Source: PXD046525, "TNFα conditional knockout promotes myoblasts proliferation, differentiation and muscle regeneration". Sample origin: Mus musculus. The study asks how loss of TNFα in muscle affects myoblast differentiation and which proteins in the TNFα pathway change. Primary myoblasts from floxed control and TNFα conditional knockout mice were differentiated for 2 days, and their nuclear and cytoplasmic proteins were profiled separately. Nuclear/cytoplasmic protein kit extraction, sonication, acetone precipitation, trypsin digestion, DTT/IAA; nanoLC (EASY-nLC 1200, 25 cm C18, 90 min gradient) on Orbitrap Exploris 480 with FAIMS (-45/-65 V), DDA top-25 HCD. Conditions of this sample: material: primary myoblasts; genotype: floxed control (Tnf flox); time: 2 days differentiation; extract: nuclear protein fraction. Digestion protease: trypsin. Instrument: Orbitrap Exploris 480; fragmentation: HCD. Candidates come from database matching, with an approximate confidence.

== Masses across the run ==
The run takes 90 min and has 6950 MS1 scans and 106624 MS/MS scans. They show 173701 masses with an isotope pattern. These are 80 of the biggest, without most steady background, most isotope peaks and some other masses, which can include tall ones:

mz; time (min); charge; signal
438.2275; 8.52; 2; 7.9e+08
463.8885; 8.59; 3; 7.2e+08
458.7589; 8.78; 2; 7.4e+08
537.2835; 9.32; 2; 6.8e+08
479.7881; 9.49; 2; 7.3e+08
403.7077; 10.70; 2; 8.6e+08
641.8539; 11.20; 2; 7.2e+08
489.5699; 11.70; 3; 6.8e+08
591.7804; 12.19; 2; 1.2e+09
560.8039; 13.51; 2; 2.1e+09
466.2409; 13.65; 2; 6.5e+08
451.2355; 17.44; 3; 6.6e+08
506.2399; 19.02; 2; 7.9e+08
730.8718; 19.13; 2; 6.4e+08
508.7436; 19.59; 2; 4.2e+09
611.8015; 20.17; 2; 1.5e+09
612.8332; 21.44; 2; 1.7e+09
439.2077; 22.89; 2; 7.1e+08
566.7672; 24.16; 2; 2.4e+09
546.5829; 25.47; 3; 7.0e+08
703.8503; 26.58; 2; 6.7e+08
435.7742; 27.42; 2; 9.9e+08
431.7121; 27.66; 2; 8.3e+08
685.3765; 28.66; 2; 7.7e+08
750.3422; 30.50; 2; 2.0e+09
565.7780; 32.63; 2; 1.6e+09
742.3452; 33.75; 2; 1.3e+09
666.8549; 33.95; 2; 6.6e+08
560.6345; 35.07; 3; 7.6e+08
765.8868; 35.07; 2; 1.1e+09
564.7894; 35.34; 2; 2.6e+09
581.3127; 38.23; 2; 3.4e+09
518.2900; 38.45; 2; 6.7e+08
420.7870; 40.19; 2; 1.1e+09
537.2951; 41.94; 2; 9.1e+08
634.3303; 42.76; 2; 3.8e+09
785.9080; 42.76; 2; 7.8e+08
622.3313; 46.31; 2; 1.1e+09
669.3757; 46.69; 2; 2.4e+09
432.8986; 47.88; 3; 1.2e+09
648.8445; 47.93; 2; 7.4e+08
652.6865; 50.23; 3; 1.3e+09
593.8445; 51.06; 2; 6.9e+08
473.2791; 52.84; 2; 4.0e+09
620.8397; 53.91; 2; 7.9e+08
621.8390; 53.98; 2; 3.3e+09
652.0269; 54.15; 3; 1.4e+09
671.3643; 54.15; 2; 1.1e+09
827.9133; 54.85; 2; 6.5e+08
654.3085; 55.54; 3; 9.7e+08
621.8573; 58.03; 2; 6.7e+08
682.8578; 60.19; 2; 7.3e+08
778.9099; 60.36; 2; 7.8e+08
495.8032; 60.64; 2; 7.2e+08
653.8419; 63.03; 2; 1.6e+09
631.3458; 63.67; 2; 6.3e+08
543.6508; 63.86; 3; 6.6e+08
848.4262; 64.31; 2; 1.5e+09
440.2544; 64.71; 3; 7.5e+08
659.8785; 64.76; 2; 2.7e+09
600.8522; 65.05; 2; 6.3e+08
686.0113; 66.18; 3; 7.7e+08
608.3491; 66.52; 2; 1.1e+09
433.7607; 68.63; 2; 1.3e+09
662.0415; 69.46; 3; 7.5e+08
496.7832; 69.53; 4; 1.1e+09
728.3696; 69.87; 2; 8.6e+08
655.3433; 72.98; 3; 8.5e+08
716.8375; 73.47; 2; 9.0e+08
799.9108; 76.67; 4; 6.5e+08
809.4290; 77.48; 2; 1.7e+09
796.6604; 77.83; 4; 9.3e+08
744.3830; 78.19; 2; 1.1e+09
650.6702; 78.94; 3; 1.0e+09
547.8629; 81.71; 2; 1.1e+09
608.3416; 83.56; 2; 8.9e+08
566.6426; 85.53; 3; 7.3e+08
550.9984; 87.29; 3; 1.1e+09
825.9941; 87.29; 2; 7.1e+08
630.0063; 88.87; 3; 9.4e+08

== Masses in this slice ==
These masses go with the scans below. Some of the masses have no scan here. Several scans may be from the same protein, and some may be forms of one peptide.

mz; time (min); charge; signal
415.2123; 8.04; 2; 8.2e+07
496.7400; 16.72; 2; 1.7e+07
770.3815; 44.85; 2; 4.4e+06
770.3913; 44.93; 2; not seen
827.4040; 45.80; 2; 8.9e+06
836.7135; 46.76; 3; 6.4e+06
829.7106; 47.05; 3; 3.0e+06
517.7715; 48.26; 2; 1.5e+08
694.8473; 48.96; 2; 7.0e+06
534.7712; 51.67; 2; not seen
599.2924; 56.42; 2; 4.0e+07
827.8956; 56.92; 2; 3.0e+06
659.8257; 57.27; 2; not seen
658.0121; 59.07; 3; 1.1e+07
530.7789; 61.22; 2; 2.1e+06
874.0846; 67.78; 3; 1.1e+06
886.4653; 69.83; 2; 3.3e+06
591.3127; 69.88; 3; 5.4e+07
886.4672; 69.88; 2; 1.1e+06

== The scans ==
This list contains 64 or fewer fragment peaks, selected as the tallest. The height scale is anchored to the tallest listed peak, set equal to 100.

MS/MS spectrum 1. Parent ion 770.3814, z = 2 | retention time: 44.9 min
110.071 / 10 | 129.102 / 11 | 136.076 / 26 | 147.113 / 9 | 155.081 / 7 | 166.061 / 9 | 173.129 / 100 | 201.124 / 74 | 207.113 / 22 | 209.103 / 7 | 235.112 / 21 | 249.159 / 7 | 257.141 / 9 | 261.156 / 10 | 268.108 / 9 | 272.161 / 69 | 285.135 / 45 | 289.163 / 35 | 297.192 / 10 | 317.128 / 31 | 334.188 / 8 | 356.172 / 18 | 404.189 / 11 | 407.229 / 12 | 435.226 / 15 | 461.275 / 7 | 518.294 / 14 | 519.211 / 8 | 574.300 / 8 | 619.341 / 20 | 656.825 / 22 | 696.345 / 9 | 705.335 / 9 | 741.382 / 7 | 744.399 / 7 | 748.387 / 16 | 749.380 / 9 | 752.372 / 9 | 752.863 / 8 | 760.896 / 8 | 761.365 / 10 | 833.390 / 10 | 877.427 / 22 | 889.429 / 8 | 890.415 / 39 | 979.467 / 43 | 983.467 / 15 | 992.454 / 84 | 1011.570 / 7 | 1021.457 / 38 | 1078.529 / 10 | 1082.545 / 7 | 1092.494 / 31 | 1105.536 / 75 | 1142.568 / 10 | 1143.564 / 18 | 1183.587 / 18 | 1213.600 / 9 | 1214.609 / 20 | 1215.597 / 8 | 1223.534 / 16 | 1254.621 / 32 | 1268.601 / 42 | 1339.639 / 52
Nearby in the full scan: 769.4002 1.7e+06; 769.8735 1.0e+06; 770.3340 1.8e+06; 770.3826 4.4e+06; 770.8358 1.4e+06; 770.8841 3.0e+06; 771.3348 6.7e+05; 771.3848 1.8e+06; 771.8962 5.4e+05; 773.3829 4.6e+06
Annotation:
129.102	y1-H2O
136.076	Imm-Y
147.113	y1
173.129	a2
201.124	b2
261.156	y2
272.161	b3
407.229	a4
435.226	b4
461.275	y4
518.294	y5
619.341	y6
748.387	y7
877.427	y8
992.454	y9
1105.536	y10
1268.601	y11
1339.639	y12
ID: SIAYLDEETGSLNK
Certainty: very strong, 99%

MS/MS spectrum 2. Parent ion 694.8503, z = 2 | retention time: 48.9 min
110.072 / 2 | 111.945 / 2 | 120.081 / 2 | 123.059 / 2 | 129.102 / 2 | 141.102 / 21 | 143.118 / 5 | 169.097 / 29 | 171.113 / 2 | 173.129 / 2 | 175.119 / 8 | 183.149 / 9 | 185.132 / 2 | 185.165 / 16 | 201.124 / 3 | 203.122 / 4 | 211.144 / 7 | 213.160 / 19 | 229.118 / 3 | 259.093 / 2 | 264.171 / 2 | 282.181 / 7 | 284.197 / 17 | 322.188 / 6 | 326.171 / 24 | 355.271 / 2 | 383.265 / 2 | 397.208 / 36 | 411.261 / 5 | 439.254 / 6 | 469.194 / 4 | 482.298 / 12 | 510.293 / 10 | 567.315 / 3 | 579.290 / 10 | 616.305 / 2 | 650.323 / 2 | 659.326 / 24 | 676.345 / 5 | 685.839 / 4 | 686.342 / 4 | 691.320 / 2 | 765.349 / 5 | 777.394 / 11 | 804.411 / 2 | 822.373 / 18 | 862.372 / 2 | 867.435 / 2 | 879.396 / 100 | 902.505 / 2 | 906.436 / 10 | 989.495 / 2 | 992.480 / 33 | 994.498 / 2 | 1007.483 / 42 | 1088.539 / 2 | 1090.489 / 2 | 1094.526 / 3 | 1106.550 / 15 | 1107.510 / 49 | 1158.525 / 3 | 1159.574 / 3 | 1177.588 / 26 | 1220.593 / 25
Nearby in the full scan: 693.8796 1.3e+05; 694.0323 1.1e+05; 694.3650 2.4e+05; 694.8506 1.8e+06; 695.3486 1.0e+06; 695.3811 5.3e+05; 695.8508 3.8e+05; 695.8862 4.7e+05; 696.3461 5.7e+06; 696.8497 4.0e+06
Annotation:
120.081	Imm-F
141.102	a2
143.118	internal IG-CO
169.097	b2
171.113	internal IG
175.119	y1
183.149	internal PL-CO
201.124	internal LD-CO
211.144	internal PL
229.118	internal LD
264.171	b3-H2O
282.181	b3
322.188	y2
326.171	internal PLD
397.208	b4
439.254	internal PLDI
482.298	a5
510.293	b5
567.315	b6
579.290	y4
650.323	y12-H2O++
659.326	y12++
685.839	prec-H2O++
686.342	prec-H2O++ M+1
765.349	y6
822.373	y7
862.372	y8-NH3
879.396	y8
992.480	y9
1090.489	y10-NH3
1107.510	y10
1220.593	y11
ID: APLDIGGADQEFR
Certainty: strong, 90%

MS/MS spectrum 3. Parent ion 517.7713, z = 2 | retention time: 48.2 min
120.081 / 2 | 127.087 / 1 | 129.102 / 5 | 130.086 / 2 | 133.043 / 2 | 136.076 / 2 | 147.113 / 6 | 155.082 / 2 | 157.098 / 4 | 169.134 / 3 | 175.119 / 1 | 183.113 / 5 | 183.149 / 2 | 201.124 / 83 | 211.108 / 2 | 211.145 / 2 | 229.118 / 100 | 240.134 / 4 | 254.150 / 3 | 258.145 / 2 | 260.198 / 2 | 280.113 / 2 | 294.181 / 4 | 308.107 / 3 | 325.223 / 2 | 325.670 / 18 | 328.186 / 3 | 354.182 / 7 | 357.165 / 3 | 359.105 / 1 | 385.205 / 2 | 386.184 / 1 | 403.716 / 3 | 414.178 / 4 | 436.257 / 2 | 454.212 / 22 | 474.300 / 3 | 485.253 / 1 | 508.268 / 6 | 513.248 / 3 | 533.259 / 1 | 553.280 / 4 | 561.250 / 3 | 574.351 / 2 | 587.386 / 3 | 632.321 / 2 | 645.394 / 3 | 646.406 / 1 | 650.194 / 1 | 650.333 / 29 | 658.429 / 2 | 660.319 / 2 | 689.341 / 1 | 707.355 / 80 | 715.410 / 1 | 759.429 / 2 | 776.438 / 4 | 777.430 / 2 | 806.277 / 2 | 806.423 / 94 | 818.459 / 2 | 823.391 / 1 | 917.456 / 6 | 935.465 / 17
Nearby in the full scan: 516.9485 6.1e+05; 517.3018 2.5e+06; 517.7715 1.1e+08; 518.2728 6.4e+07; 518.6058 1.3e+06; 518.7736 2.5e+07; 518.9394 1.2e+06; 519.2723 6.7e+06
Annotation:
120.081	Imm-F
127.087	internal GP-CO
129.102	y1-H2O
130.086	y1-NH3
133.043	Imm-C(cam)
147.113	y1
155.082	internal GP
157.098	internal VG
201.124	a2
211.108	b2-H2O
229.118	b2
254.150	internal VGP
280.113	internal C(cam)F-CO
294.181	y2
308.107	internal C(cam)F
325.670	y5++
328.186	b3
354.182	y6++
385.205	b4
403.716	y7++
414.178	internal GPVC(cam)
454.212	y3
553.280	y4
650.333	y5
707.355	y6
806.423	y7
917.456	y8-H2O
935.465	y8
ID: VEVGPVC(cam)FK
Certainty: very strong, 99%

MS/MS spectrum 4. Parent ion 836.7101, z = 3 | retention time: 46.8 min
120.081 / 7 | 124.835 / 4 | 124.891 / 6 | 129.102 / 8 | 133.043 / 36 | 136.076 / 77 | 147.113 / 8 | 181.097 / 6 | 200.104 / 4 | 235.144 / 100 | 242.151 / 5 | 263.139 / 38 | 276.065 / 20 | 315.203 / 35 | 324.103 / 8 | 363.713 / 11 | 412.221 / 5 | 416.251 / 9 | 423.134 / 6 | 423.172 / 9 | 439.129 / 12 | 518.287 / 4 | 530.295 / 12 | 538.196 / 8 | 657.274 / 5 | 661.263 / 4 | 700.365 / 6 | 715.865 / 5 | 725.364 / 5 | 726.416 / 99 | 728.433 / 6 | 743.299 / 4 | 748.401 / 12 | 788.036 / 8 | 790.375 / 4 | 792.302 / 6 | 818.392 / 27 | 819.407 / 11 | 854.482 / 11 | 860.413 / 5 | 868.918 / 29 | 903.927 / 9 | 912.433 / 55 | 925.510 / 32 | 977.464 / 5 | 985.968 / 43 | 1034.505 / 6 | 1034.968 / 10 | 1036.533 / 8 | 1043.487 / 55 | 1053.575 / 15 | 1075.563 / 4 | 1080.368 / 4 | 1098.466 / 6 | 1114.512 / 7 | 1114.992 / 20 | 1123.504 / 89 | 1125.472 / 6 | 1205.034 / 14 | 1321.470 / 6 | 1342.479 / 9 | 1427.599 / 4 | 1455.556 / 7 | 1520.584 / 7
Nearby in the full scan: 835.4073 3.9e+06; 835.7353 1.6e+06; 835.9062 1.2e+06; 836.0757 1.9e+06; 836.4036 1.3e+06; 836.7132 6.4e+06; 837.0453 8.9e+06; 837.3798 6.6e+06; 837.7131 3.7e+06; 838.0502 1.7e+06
Annotation:
120.081	Imm-F
129.102	y1-H2O
133.043	Imm-C(cam)
136.076	Imm-Y
147.113	y1
200.104	internal QA
235.144	a2
242.151	internal IQ
263.139	b2
276.065	internal C(cam)D
315.203	y3
324.103	internal YC(cam)
363.713	y7++
412.221	internal PVNT
416.251	y4
423.134	internal C(cam)DF
423.172	b3
439.129	internal YC(cam)D
518.287	y10-H2O++
530.295	y5
538.196	b4
726.416	y7
818.392	y15++
854.482	y8
860.413	y16-NH3++
868.918	y16++
903.927	y17-NH3++
912.433	y17++
925.510	y9
977.464	y18-NH3++
985.968	y18++
1034.968	y19-NH3++
1036.533	y10-NH3
1043.487	y19++
1053.575	y10
1114.992	y20-NH3++
1123.504	y20++
1205.034	y21++
1342.479	b11
1455.556	b12
ID: VYC(cam)DFSTGETC(cam)IQAQPVNTPAK and a sodium ion in place of a proton (+21.982 Da), position not fixed by the fragments
Certainty: strong, 90%

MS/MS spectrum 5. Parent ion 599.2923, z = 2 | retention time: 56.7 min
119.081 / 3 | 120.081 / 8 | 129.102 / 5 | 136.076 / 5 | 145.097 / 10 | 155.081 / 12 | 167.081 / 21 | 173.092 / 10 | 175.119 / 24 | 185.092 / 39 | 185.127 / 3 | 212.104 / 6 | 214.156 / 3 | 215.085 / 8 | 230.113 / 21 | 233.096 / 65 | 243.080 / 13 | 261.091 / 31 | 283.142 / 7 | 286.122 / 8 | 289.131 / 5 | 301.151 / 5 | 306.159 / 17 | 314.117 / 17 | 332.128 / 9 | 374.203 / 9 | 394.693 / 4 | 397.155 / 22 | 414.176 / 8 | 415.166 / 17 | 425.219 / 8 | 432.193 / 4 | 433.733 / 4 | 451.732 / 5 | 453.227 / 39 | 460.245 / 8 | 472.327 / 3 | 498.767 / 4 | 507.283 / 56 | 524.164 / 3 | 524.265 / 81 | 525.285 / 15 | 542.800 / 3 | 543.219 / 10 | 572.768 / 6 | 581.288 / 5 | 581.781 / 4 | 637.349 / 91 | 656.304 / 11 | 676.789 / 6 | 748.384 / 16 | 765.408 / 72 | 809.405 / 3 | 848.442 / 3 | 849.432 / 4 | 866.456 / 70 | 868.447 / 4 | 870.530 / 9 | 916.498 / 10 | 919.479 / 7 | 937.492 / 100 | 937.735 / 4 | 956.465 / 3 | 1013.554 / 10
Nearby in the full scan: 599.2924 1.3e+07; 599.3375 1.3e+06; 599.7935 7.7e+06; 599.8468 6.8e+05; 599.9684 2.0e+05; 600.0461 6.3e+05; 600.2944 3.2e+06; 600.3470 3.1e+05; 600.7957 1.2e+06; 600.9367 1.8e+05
Annotation:
120.081	Imm-F
145.097	internal AT-CO
155.081	internal AT-H2O
173.092	internal AT
175.119	y1
185.127	internal LA
212.104	internal TQ-H2O
230.113	internal TQ
233.096	a2
243.080	b2-H2O
261.091	b2
283.142	internal ATQ-H2O
289.131	y2-NH3
301.151	internal ATQ
306.159	y2
314.117	b3-H2O
332.128	b3
415.166	b4-H2O
425.219	y7-NH3++
432.193	internal MATQ
433.733	y7++
453.227	y3
460.245	y8-H2O++
524.265	y4
543.219	b5-H2O
637.349	y5
656.304	b6-H2O
748.384	y6-NH3
765.408	y6
848.442	y7-H2O
849.432	y7-NH3
866.456	y7
919.479	y8-H2O
937.492	y8
ID: EMATQLAFMR
Certainty: very strong, 99%

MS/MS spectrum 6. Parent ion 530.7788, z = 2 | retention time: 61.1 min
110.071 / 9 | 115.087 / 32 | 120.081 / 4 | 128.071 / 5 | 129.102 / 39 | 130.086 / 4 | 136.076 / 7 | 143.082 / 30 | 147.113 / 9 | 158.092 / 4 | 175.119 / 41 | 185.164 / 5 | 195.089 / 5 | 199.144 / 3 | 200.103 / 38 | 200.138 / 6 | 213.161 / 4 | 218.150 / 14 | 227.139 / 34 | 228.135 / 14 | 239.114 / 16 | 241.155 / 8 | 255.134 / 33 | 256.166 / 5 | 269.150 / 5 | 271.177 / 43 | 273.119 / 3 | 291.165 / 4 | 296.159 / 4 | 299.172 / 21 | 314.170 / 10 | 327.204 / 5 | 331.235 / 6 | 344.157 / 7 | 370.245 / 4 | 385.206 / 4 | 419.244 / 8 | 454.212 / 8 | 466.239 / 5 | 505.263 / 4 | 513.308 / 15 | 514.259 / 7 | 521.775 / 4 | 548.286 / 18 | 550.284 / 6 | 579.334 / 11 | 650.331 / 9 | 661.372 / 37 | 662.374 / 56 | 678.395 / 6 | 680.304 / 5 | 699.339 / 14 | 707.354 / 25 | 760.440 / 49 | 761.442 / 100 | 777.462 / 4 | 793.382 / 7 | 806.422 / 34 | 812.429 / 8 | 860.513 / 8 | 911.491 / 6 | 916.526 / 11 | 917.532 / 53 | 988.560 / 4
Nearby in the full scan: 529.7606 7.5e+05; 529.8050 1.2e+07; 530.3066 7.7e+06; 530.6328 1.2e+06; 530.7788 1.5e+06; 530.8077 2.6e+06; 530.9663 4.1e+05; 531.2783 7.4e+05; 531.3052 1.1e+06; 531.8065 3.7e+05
Relative to scan 3, this peptide measures about 26.02 Da heavier. Recurring here: that scan's y1, y3, y5, y6 and y7. Shifted by that mass: scan 3's b2 to 255.134.
Annotation:
120.081	Imm-F
129.102	y1-H2O
130.086	y1-NH3
147.113	y1
227.139	a2
255.134	b2
454.212	y3
521.775	prec-H2O++
650.331	y5
707.354	y6
806.422	y7
ID: (+26)-VEVGPVC(cam)FK
Certainty: strong, 85%
Could also be: anything else - very weak, 15%

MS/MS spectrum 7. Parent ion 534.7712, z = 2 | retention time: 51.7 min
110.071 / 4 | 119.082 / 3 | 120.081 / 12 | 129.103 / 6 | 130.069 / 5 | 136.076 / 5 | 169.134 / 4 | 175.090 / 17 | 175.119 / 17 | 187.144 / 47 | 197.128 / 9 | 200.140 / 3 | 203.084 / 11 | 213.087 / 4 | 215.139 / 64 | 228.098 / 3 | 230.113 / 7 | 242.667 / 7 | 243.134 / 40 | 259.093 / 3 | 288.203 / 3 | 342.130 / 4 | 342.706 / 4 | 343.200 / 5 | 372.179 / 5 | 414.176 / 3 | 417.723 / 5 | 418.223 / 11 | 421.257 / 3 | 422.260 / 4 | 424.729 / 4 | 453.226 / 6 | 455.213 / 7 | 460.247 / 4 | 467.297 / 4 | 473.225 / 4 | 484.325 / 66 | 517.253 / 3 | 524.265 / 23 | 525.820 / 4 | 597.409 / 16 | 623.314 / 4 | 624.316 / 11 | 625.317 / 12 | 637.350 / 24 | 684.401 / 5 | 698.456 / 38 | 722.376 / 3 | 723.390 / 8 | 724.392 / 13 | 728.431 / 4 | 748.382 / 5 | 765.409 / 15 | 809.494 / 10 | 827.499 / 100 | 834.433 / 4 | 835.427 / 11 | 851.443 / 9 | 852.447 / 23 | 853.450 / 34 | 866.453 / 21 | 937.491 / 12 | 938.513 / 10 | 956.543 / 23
Against scan 5, the neutral mass is about 129.04 Da lighter. Recurring here: that scan's y1, y3, y4, y5, y6, y7 and y8. Moved by the same mass: scan 5's b3 to 203.084 (b2 here).
Annotation:
120.081	Imm-F
175.090	a2
175.119	y1
203.084	b2
343.200	internal TQL
414.176	b4-H2O
424.729	y7-H2O++
453.226	y3
460.247	y8-H2O++
524.265	y4
637.350	y5
748.382	y6-NH3
765.409	y6
866.453	y7
937.491	y8
ID: MATQLAFMR
Certainty: very strong, 99%

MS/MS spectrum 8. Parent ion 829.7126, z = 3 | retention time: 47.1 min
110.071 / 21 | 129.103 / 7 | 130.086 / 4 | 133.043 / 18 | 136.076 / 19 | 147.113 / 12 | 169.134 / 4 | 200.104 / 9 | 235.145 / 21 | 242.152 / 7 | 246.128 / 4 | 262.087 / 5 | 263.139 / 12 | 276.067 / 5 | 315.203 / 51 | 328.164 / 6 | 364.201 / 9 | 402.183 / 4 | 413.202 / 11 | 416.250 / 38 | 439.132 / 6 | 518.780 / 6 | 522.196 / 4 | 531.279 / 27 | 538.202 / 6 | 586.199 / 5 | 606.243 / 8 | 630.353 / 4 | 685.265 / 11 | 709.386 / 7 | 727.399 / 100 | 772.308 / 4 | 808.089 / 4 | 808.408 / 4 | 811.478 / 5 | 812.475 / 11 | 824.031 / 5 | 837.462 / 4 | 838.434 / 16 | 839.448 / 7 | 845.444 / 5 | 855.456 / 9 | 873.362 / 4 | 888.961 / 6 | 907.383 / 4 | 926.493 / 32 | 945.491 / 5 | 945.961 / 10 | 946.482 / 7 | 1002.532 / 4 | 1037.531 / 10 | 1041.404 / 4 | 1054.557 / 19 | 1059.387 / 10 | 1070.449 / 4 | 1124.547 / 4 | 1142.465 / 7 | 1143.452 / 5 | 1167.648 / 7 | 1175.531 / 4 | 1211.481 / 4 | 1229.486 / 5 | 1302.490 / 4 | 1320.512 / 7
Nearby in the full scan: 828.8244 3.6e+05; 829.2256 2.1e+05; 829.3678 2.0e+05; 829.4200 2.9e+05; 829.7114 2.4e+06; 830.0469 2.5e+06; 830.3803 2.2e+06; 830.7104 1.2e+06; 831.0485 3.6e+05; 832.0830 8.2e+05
Against scan 4, this peptide measures about 20.99 Da lighter. Recurring here: scan 4's b2, b4, y1, y3 and y4.
Annotation:
129.103	y1-H2O
130.086	y1-NH3
133.043	Imm-C(cam)
136.076	Imm-Y
147.113	y1
200.104	internal QA
235.145	a2
242.152	internal IQ
262.087	internal TC(cam)
263.139	b2
276.067	internal C(cam)D
315.203	y3
328.164	internal QAQ
364.201	y7++
402.183	internal C(cam)IQ
413.202	internal PVN(deam)T
416.250	y4
439.132	internal YC(cam)D
518.780	y10-H2O++
531.279	y5
538.202	b4
586.199	internal YC(cam)DF
630.353	y6
685.265	b5
709.386	y7-H2O
727.399	y7
772.308	b6
824.031	prec-NH3+++
837.462	y8-H2O
838.434	y8-NH3
855.456	y8
873.362	b7
926.493	y9
1037.531	y10-NH3
1041.404	b9-H2O
1054.557	y10
1142.465	b10-H2O
1167.648	y11
1302.490	b11-H2O
1320.512	b11
ID: VYC(cam)DFSTGETC(cam)IQAQPVN(deam)TPAK
Certainty: very strong, 99%

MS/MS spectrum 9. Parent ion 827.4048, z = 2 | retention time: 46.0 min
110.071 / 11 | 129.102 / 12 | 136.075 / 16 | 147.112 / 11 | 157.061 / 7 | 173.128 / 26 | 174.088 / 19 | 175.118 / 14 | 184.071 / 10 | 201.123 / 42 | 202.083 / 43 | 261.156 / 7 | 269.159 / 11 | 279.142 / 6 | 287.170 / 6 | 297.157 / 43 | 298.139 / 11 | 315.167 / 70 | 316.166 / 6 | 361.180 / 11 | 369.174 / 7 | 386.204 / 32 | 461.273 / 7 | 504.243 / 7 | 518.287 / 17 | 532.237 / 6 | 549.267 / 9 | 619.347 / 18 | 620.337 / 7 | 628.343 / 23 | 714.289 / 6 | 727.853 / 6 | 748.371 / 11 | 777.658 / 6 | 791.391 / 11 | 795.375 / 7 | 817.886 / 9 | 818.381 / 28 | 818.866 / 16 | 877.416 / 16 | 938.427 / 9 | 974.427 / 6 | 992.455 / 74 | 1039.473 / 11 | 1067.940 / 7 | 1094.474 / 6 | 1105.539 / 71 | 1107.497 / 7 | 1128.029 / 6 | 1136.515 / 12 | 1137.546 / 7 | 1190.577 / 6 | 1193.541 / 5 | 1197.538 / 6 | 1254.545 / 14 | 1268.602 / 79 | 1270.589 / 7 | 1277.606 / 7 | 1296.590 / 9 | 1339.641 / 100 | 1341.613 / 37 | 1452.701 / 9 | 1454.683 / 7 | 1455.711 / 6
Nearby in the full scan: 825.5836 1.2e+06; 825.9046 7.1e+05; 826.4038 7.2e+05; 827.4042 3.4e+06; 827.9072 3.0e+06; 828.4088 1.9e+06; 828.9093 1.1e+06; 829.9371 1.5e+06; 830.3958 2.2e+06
Against scan 1, the neutral mass is about 114.05 Da heavier. Recurring here: scan 1's y1, y2, y4, y6, y9, y10, y11 and y12. Shifted by that mass: scan 1's b2 to 315.167 (b3 here), b3 to 386.204 (b4 here), b4 to 549.267 (b5 here).
Annotation:
129.102	y1-H2O
136.075	Imm-Y
147.112	y1
173.128	internal SI-CO
174.088	a2
184.071	b2-H2O
201.123	internal SI
202.083	b2
261.156	y2
287.170	a3
297.157	b3-H2O
298.139	b3-NH3
315.167	b3
369.174	b4-NH3
386.204	b4
461.273	y4
532.237	b5-NH3
549.267	b5
619.347	y6
992.455	y9
1105.539	y10
1136.515	b10
1193.541	b11
1268.602	y11
1339.641	y12
ID: NSIAYLDEETGSLNK
Certainty: very strong, 99%

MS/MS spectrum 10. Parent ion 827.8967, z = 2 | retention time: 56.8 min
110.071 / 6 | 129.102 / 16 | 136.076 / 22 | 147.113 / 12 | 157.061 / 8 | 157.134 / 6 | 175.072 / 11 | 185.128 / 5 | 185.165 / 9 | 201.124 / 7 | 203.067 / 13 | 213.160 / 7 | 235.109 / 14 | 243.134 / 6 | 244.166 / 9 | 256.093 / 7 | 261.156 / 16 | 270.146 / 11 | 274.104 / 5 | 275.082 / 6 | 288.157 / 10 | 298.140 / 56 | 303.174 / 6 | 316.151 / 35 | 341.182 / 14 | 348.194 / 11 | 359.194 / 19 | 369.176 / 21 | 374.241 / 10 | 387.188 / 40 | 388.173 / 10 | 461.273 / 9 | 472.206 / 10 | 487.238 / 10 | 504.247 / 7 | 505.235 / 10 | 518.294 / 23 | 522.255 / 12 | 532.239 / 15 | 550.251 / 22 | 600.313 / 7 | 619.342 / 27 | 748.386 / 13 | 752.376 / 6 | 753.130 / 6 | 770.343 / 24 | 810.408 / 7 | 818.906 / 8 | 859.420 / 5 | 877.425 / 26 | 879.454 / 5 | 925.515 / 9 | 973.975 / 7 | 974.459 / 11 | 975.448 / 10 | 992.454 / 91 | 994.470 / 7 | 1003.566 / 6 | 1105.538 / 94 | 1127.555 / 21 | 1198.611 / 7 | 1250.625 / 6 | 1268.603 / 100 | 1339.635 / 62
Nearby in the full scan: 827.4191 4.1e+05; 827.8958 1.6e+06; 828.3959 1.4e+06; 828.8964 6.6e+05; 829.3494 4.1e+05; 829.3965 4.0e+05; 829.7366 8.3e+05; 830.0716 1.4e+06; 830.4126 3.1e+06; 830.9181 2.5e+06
Against scan 9, the neutral mass is about 0.98 Da heavier. Shared peaks include that scan's y1, y2, y4, y6, y9, y10, y11 and y12. Moved by the same mass: scan 9's b2 to 203.067, b3 to 316.151, b4 to 387.188, b5 to 550.251.
Annotation:
129.102	y1-H2O
136.076	Imm-Y
147.113	y1
157.134	internal IA-CO
175.072	a2
185.128	internal IA
201.124	internal SI
203.067	b2
235.109	internal AY
261.156	y2
288.157	a3
298.140	b3-H2O
316.151	b3
348.194	internal IAY
359.194	a4
369.176	b4-H2O
374.241	y3
387.188	b4
461.273	y4
518.294	y5
522.255	a5
532.239	b5-H2O
550.251	b5
619.342	y6
748.386	y7
859.420	y8-H2O
877.425	y8
992.454	y9
1105.538	y10
1268.603	y11
1339.635	y12
ID: N(deam)SIAYLDEETGSLNK
Certainty: very strong, 99%

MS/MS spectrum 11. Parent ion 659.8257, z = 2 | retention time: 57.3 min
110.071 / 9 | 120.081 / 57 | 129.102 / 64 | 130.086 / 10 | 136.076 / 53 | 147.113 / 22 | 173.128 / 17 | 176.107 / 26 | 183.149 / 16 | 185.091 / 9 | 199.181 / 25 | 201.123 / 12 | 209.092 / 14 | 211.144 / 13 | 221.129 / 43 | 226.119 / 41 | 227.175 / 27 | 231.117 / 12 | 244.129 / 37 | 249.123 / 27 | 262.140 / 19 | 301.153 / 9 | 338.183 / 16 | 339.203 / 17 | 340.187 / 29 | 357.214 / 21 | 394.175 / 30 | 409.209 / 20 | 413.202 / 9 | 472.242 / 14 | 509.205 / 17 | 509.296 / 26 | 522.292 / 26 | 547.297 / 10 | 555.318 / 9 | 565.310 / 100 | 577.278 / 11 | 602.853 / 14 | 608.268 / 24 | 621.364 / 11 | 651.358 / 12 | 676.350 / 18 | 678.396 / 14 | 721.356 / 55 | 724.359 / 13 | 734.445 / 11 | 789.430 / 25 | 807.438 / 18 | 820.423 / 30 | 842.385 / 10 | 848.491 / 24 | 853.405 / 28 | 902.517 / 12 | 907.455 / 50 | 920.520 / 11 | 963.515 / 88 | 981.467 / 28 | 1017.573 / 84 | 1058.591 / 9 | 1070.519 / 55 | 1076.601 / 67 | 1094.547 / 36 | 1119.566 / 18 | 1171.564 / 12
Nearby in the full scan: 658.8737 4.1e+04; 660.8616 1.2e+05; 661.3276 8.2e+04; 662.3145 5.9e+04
Annotation:
120.081	Imm-F
129.102	y1-H2O
130.086	y1-NH3
136.076	Imm-Y
147.113	y1
221.129	a2
249.123	b2
394.175	y4
509.205	y5
577.278	y11-H2O++
608.268	y6
721.356	y7
820.423	y8
907.455	y9
1070.519	y10
1171.564	y11
ID: FTYSVLVDGCSK
Certainty: very strong, 99%

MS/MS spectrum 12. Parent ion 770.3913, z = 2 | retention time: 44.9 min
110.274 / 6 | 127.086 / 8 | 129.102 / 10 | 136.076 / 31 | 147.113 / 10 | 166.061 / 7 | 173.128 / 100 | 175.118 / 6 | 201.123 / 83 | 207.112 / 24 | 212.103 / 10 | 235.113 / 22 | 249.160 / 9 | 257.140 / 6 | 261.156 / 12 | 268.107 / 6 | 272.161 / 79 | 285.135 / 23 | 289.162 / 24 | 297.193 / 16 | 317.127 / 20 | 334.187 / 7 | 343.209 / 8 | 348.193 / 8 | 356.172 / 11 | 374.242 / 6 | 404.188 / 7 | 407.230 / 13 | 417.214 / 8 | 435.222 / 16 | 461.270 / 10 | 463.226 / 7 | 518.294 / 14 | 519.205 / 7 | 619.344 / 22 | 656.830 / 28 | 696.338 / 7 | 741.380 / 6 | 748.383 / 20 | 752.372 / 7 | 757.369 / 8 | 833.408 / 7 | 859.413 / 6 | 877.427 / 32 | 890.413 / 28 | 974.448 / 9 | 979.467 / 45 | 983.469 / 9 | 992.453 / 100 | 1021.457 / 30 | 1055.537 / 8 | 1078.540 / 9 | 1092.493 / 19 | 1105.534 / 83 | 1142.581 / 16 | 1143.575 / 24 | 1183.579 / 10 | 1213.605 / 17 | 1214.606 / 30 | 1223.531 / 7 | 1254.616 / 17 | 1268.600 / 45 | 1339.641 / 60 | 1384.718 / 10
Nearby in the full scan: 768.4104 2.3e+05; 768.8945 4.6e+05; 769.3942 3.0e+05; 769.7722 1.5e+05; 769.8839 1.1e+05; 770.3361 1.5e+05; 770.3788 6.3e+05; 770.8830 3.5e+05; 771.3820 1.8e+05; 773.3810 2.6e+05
Same precursor as scan 1 and at about the same time. The peaks in common include scan 1's y5, y6, y7, y8, y9, y10, y11 and y12.
Annotation:
129.102	y1-H2O
136.076	Imm-Y
147.113	y1
173.128	a2
201.123	b2
261.156	y2
272.161	b3
348.193	internal IAY
374.242	y3
407.230	a4
417.214	b4-H2O
435.222	b4
461.270	y4
518.294	y5
619.344	y6
748.383	y7
859.413	y8-H2O
877.427	y8
974.448	y9-H2O
992.453	y9
1105.534	y10
1268.600	y11
1339.641	y12
ID: SIAYLDEETGSLNK
Certainty: strong, 90%

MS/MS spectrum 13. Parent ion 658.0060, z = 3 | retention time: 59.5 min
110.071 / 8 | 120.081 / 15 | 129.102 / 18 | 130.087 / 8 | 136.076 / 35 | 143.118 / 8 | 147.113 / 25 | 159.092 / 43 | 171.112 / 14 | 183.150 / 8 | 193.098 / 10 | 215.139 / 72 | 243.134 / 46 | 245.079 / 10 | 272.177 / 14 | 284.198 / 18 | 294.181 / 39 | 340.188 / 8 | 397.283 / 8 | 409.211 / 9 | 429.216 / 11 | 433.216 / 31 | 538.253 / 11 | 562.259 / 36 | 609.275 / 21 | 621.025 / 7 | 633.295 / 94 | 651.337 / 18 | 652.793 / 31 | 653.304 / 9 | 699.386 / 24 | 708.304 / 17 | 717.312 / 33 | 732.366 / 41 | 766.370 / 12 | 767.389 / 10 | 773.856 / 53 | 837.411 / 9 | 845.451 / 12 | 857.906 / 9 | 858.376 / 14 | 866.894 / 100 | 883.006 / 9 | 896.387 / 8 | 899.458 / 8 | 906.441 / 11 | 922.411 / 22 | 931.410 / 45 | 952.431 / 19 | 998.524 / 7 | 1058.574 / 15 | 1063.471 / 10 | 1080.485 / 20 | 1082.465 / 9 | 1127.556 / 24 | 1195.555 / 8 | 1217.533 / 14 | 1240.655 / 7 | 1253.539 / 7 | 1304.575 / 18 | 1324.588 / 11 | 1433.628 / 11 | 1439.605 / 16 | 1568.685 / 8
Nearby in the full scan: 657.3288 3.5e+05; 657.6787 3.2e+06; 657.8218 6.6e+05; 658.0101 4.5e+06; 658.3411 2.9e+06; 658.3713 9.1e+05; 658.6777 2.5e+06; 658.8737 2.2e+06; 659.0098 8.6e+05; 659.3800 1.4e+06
Annotation:
143.118	a2
171.112	b2
284.198	b3
397.283	b4
433.216	y4
562.259	y5
633.295	y6
732.366	y7
767.389	b8-NH3
845.451	y8
899.458	b9
998.524	b10
1127.556	b11
1240.655	b12
ID: AVLLQGSN(deam)DVELVAEGNSR
Certainty: strong, 90%
Could also be: AVLLQ(deam)GSNDVELVAEGNSR - very weak, 5%
The peaks do not settle the modification site.

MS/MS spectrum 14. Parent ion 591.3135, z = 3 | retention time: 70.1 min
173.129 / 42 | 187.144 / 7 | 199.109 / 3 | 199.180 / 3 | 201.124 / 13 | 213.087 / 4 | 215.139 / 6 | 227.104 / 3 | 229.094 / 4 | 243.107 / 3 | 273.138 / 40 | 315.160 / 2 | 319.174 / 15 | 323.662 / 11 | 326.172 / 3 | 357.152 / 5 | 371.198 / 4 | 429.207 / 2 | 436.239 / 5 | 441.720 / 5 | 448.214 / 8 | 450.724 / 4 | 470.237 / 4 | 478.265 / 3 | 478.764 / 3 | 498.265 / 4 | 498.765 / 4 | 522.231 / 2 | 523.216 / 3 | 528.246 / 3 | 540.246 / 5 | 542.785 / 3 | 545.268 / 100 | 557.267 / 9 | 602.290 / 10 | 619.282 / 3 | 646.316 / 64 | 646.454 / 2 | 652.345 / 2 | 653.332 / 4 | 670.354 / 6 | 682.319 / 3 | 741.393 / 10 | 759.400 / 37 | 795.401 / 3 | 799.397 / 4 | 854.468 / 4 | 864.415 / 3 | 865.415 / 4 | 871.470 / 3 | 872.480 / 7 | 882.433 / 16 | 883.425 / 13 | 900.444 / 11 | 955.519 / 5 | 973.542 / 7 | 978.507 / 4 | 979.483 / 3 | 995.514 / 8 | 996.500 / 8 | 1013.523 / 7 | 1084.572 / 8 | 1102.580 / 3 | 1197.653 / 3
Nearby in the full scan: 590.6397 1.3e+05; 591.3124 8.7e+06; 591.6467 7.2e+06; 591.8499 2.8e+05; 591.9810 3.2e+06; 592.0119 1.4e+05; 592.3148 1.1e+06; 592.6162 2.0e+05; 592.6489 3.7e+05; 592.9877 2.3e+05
Annotation:
173.129	a2
187.144	internal TL-CO
199.109	internal TP
201.124	b2
215.139	internal TL
227.104	internal PE
229.094	internal NN
243.107	internal NQ
273.138	y5++
319.174	y3
323.662	y6++
357.152	internal NNQ
371.198	y7-H2O++
429.207	b4
448.214	y4
470.237	internal LNNQ
478.265	y9-H2O++
478.764	y9-NH3++
528.246	y5-NH3
540.246	b5-NH3
542.785	y10-H2O++
545.268	y5
557.267	b5
646.316	y6
652.345	b6-H2O
653.332	b6-NH3
670.354	b6
741.393	y7-H2O
759.400	y7
799.397	b7
854.468	y8-H2O
872.480	y8
882.433	b8-H2O
883.425	b8-NH3
900.444	b8
955.519	y9-H2O
973.542	y9
995.514	b9-H2O
996.500	b9-NH3
1013.523	b9
1084.572	y10-H2O
1102.580	y10
1197.653	y11-H2O
ID: SLNNQIETLLTPEGSR
Certainty: very strong, 99%

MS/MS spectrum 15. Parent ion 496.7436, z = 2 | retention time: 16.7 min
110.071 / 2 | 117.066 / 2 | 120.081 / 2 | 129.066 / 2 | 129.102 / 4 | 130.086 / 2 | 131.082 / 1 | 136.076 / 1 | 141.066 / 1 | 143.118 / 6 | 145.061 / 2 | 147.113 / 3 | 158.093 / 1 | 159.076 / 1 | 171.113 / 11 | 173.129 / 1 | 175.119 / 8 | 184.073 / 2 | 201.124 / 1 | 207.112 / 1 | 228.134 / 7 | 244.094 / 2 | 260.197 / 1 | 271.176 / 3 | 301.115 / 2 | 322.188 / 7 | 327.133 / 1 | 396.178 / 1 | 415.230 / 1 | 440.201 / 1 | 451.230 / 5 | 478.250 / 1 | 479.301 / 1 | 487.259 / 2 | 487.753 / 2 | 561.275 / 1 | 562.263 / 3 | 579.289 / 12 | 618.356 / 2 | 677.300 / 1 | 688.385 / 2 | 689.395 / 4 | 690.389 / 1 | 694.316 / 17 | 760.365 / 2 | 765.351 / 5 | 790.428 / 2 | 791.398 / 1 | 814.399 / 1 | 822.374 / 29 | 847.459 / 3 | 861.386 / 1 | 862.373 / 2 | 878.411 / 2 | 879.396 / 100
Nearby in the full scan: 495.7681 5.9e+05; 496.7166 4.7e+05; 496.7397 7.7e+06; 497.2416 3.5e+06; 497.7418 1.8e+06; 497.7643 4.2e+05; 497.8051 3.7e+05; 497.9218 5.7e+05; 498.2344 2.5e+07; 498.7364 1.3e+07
Compared with scan 2, this peptide measures about 396.21 Da lighter. The peaks in common include that scan's y1, y2, y4, y6, y7 and y8.
Annotation:
120.081	Imm-F
129.066	internal GA
143.118	a2
158.093	y1-NH3
171.113	b2
175.119	y1
228.134	b3
244.094	internal DQ
301.115	internal GGAD
322.188	y2
440.201	y8++
451.230	y3
561.275	y4-H2O
562.263	y4-NH3
579.289	y4
694.316	y5
765.351	y6
822.374	y7
861.386	y8-H2O
862.373	y8-NH3
879.396	y8
ID: IGGADQEFR
Certainty: very strong, 99%

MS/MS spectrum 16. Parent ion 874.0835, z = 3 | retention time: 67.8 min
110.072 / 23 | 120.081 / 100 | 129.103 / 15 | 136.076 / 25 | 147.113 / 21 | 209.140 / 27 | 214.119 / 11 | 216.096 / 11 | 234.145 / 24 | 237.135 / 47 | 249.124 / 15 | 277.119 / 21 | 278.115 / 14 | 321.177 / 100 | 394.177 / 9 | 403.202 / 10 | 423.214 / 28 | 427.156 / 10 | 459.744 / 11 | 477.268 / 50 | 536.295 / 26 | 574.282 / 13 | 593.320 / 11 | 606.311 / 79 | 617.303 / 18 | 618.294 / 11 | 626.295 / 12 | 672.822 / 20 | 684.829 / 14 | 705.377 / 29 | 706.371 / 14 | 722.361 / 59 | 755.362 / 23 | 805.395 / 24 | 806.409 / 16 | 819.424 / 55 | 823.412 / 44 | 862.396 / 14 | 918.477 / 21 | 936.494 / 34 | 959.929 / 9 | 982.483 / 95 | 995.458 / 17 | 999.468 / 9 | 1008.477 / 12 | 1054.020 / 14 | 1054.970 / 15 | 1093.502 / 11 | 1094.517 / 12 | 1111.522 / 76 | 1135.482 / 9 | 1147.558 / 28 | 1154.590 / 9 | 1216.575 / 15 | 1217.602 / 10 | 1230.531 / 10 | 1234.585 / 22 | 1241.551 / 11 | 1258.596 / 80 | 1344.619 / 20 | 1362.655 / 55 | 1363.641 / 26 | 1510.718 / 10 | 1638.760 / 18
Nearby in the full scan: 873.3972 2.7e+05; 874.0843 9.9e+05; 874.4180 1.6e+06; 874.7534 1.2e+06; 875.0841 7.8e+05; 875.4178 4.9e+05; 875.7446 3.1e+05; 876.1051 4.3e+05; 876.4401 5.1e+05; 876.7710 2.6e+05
Annotation:
110.072	Imm-H
120.081	Imm-F
129.103	y1-H2O
136.076	Imm-Y
147.113	y1
209.140	a2
214.119	internal NV
216.096	internal SQ
234.145	y2
237.135	b2
249.124	internal FE-CO
277.119	internal FE
278.115	internal YN
321.177	y3
403.202	b7-H2O++
423.214	b3
459.744	b8-H2O++
477.268	y5
536.295	b4
574.282	b11++
593.320	b5
606.311	y6
672.822	b13-H2O++
684.829	y12-H2O++
705.377	y7
722.361	b6
755.362	b14++
805.395	b7-H2O
819.424	y8
823.412	b7
918.477	b8-H2O
936.494	b8
982.483	y9
999.468	b18-NH3++
1111.522	y10
1147.558	b11
1216.575	b12-H2O
1234.585	b12
1258.596	y11
1344.619	b13-H2O
1362.655	b13
1638.760	b15
ID: HVWLGETIN(-nh3)GGSQFEYNVEGVSSK
Certainty: moderate, 70%
Could also be: anything else - very weak, 30%

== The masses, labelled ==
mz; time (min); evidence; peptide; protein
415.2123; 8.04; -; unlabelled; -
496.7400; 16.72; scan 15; IGGADQEFR; Col1a2
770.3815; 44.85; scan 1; SIAYLDEETGSLNK; Col1a2
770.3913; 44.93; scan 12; SIAYLDEETGSLNK; Col1a2
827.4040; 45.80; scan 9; NSIAYLDEETGSLNK; Col1a2
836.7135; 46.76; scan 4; VYC(cam)DFSTGETC(cam)IQAQPVNTPAK + a sodium ion in place of a proton (+21.982 Da) (site open); Col1a2
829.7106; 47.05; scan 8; VYC(cam)DFSTGETC(cam)IQAQPVN(deam)TPAK; Col1a2
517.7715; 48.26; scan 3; VEVGPVC(cam)FK; Col1a2
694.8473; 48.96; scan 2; APLDIGGADQEFR; Col1a2
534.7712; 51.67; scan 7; MATQLAFMR; Col1a2
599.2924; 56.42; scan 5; EMATQLAFMR; Col1a2
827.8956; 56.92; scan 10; N(deam)SIAYLDEETGSLNK; Col1a2
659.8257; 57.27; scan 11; FTYSVLVDGCSK; Col1a2
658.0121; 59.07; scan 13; AVLLQGSN(deam)DVELVAEGNSR (site uncertain); Col1a2
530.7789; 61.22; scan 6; (+26)-VEVGPVC(cam)FK; Col1a2
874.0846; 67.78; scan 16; HVWLGETIN(-nh3)GGSQFEYNVEGVSSK (uncertain); Col1a2, if the peptide is right
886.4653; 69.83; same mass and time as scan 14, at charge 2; SLNNQIETLLTPEGSR; Col1a2
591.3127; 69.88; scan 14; SLNNQIETLLTPEGSR; Col1a2
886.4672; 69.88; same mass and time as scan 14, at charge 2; SLNNQIETLLTPEGSR; Col1a2

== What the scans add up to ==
- Scans 1, 2, 3, 4, 5, 6, 7, 8, 9, 10, 11, 12, 13, 14 and 15: 11 peptides of Collagen alpha-2(I) chain (Col1a2, Q01149). These scans cover residues 1147-1162, 1199-1220, 1255-1264, 1280-1325 and 1351-1372 of its 1372 residues. Scan 16 may belong here too.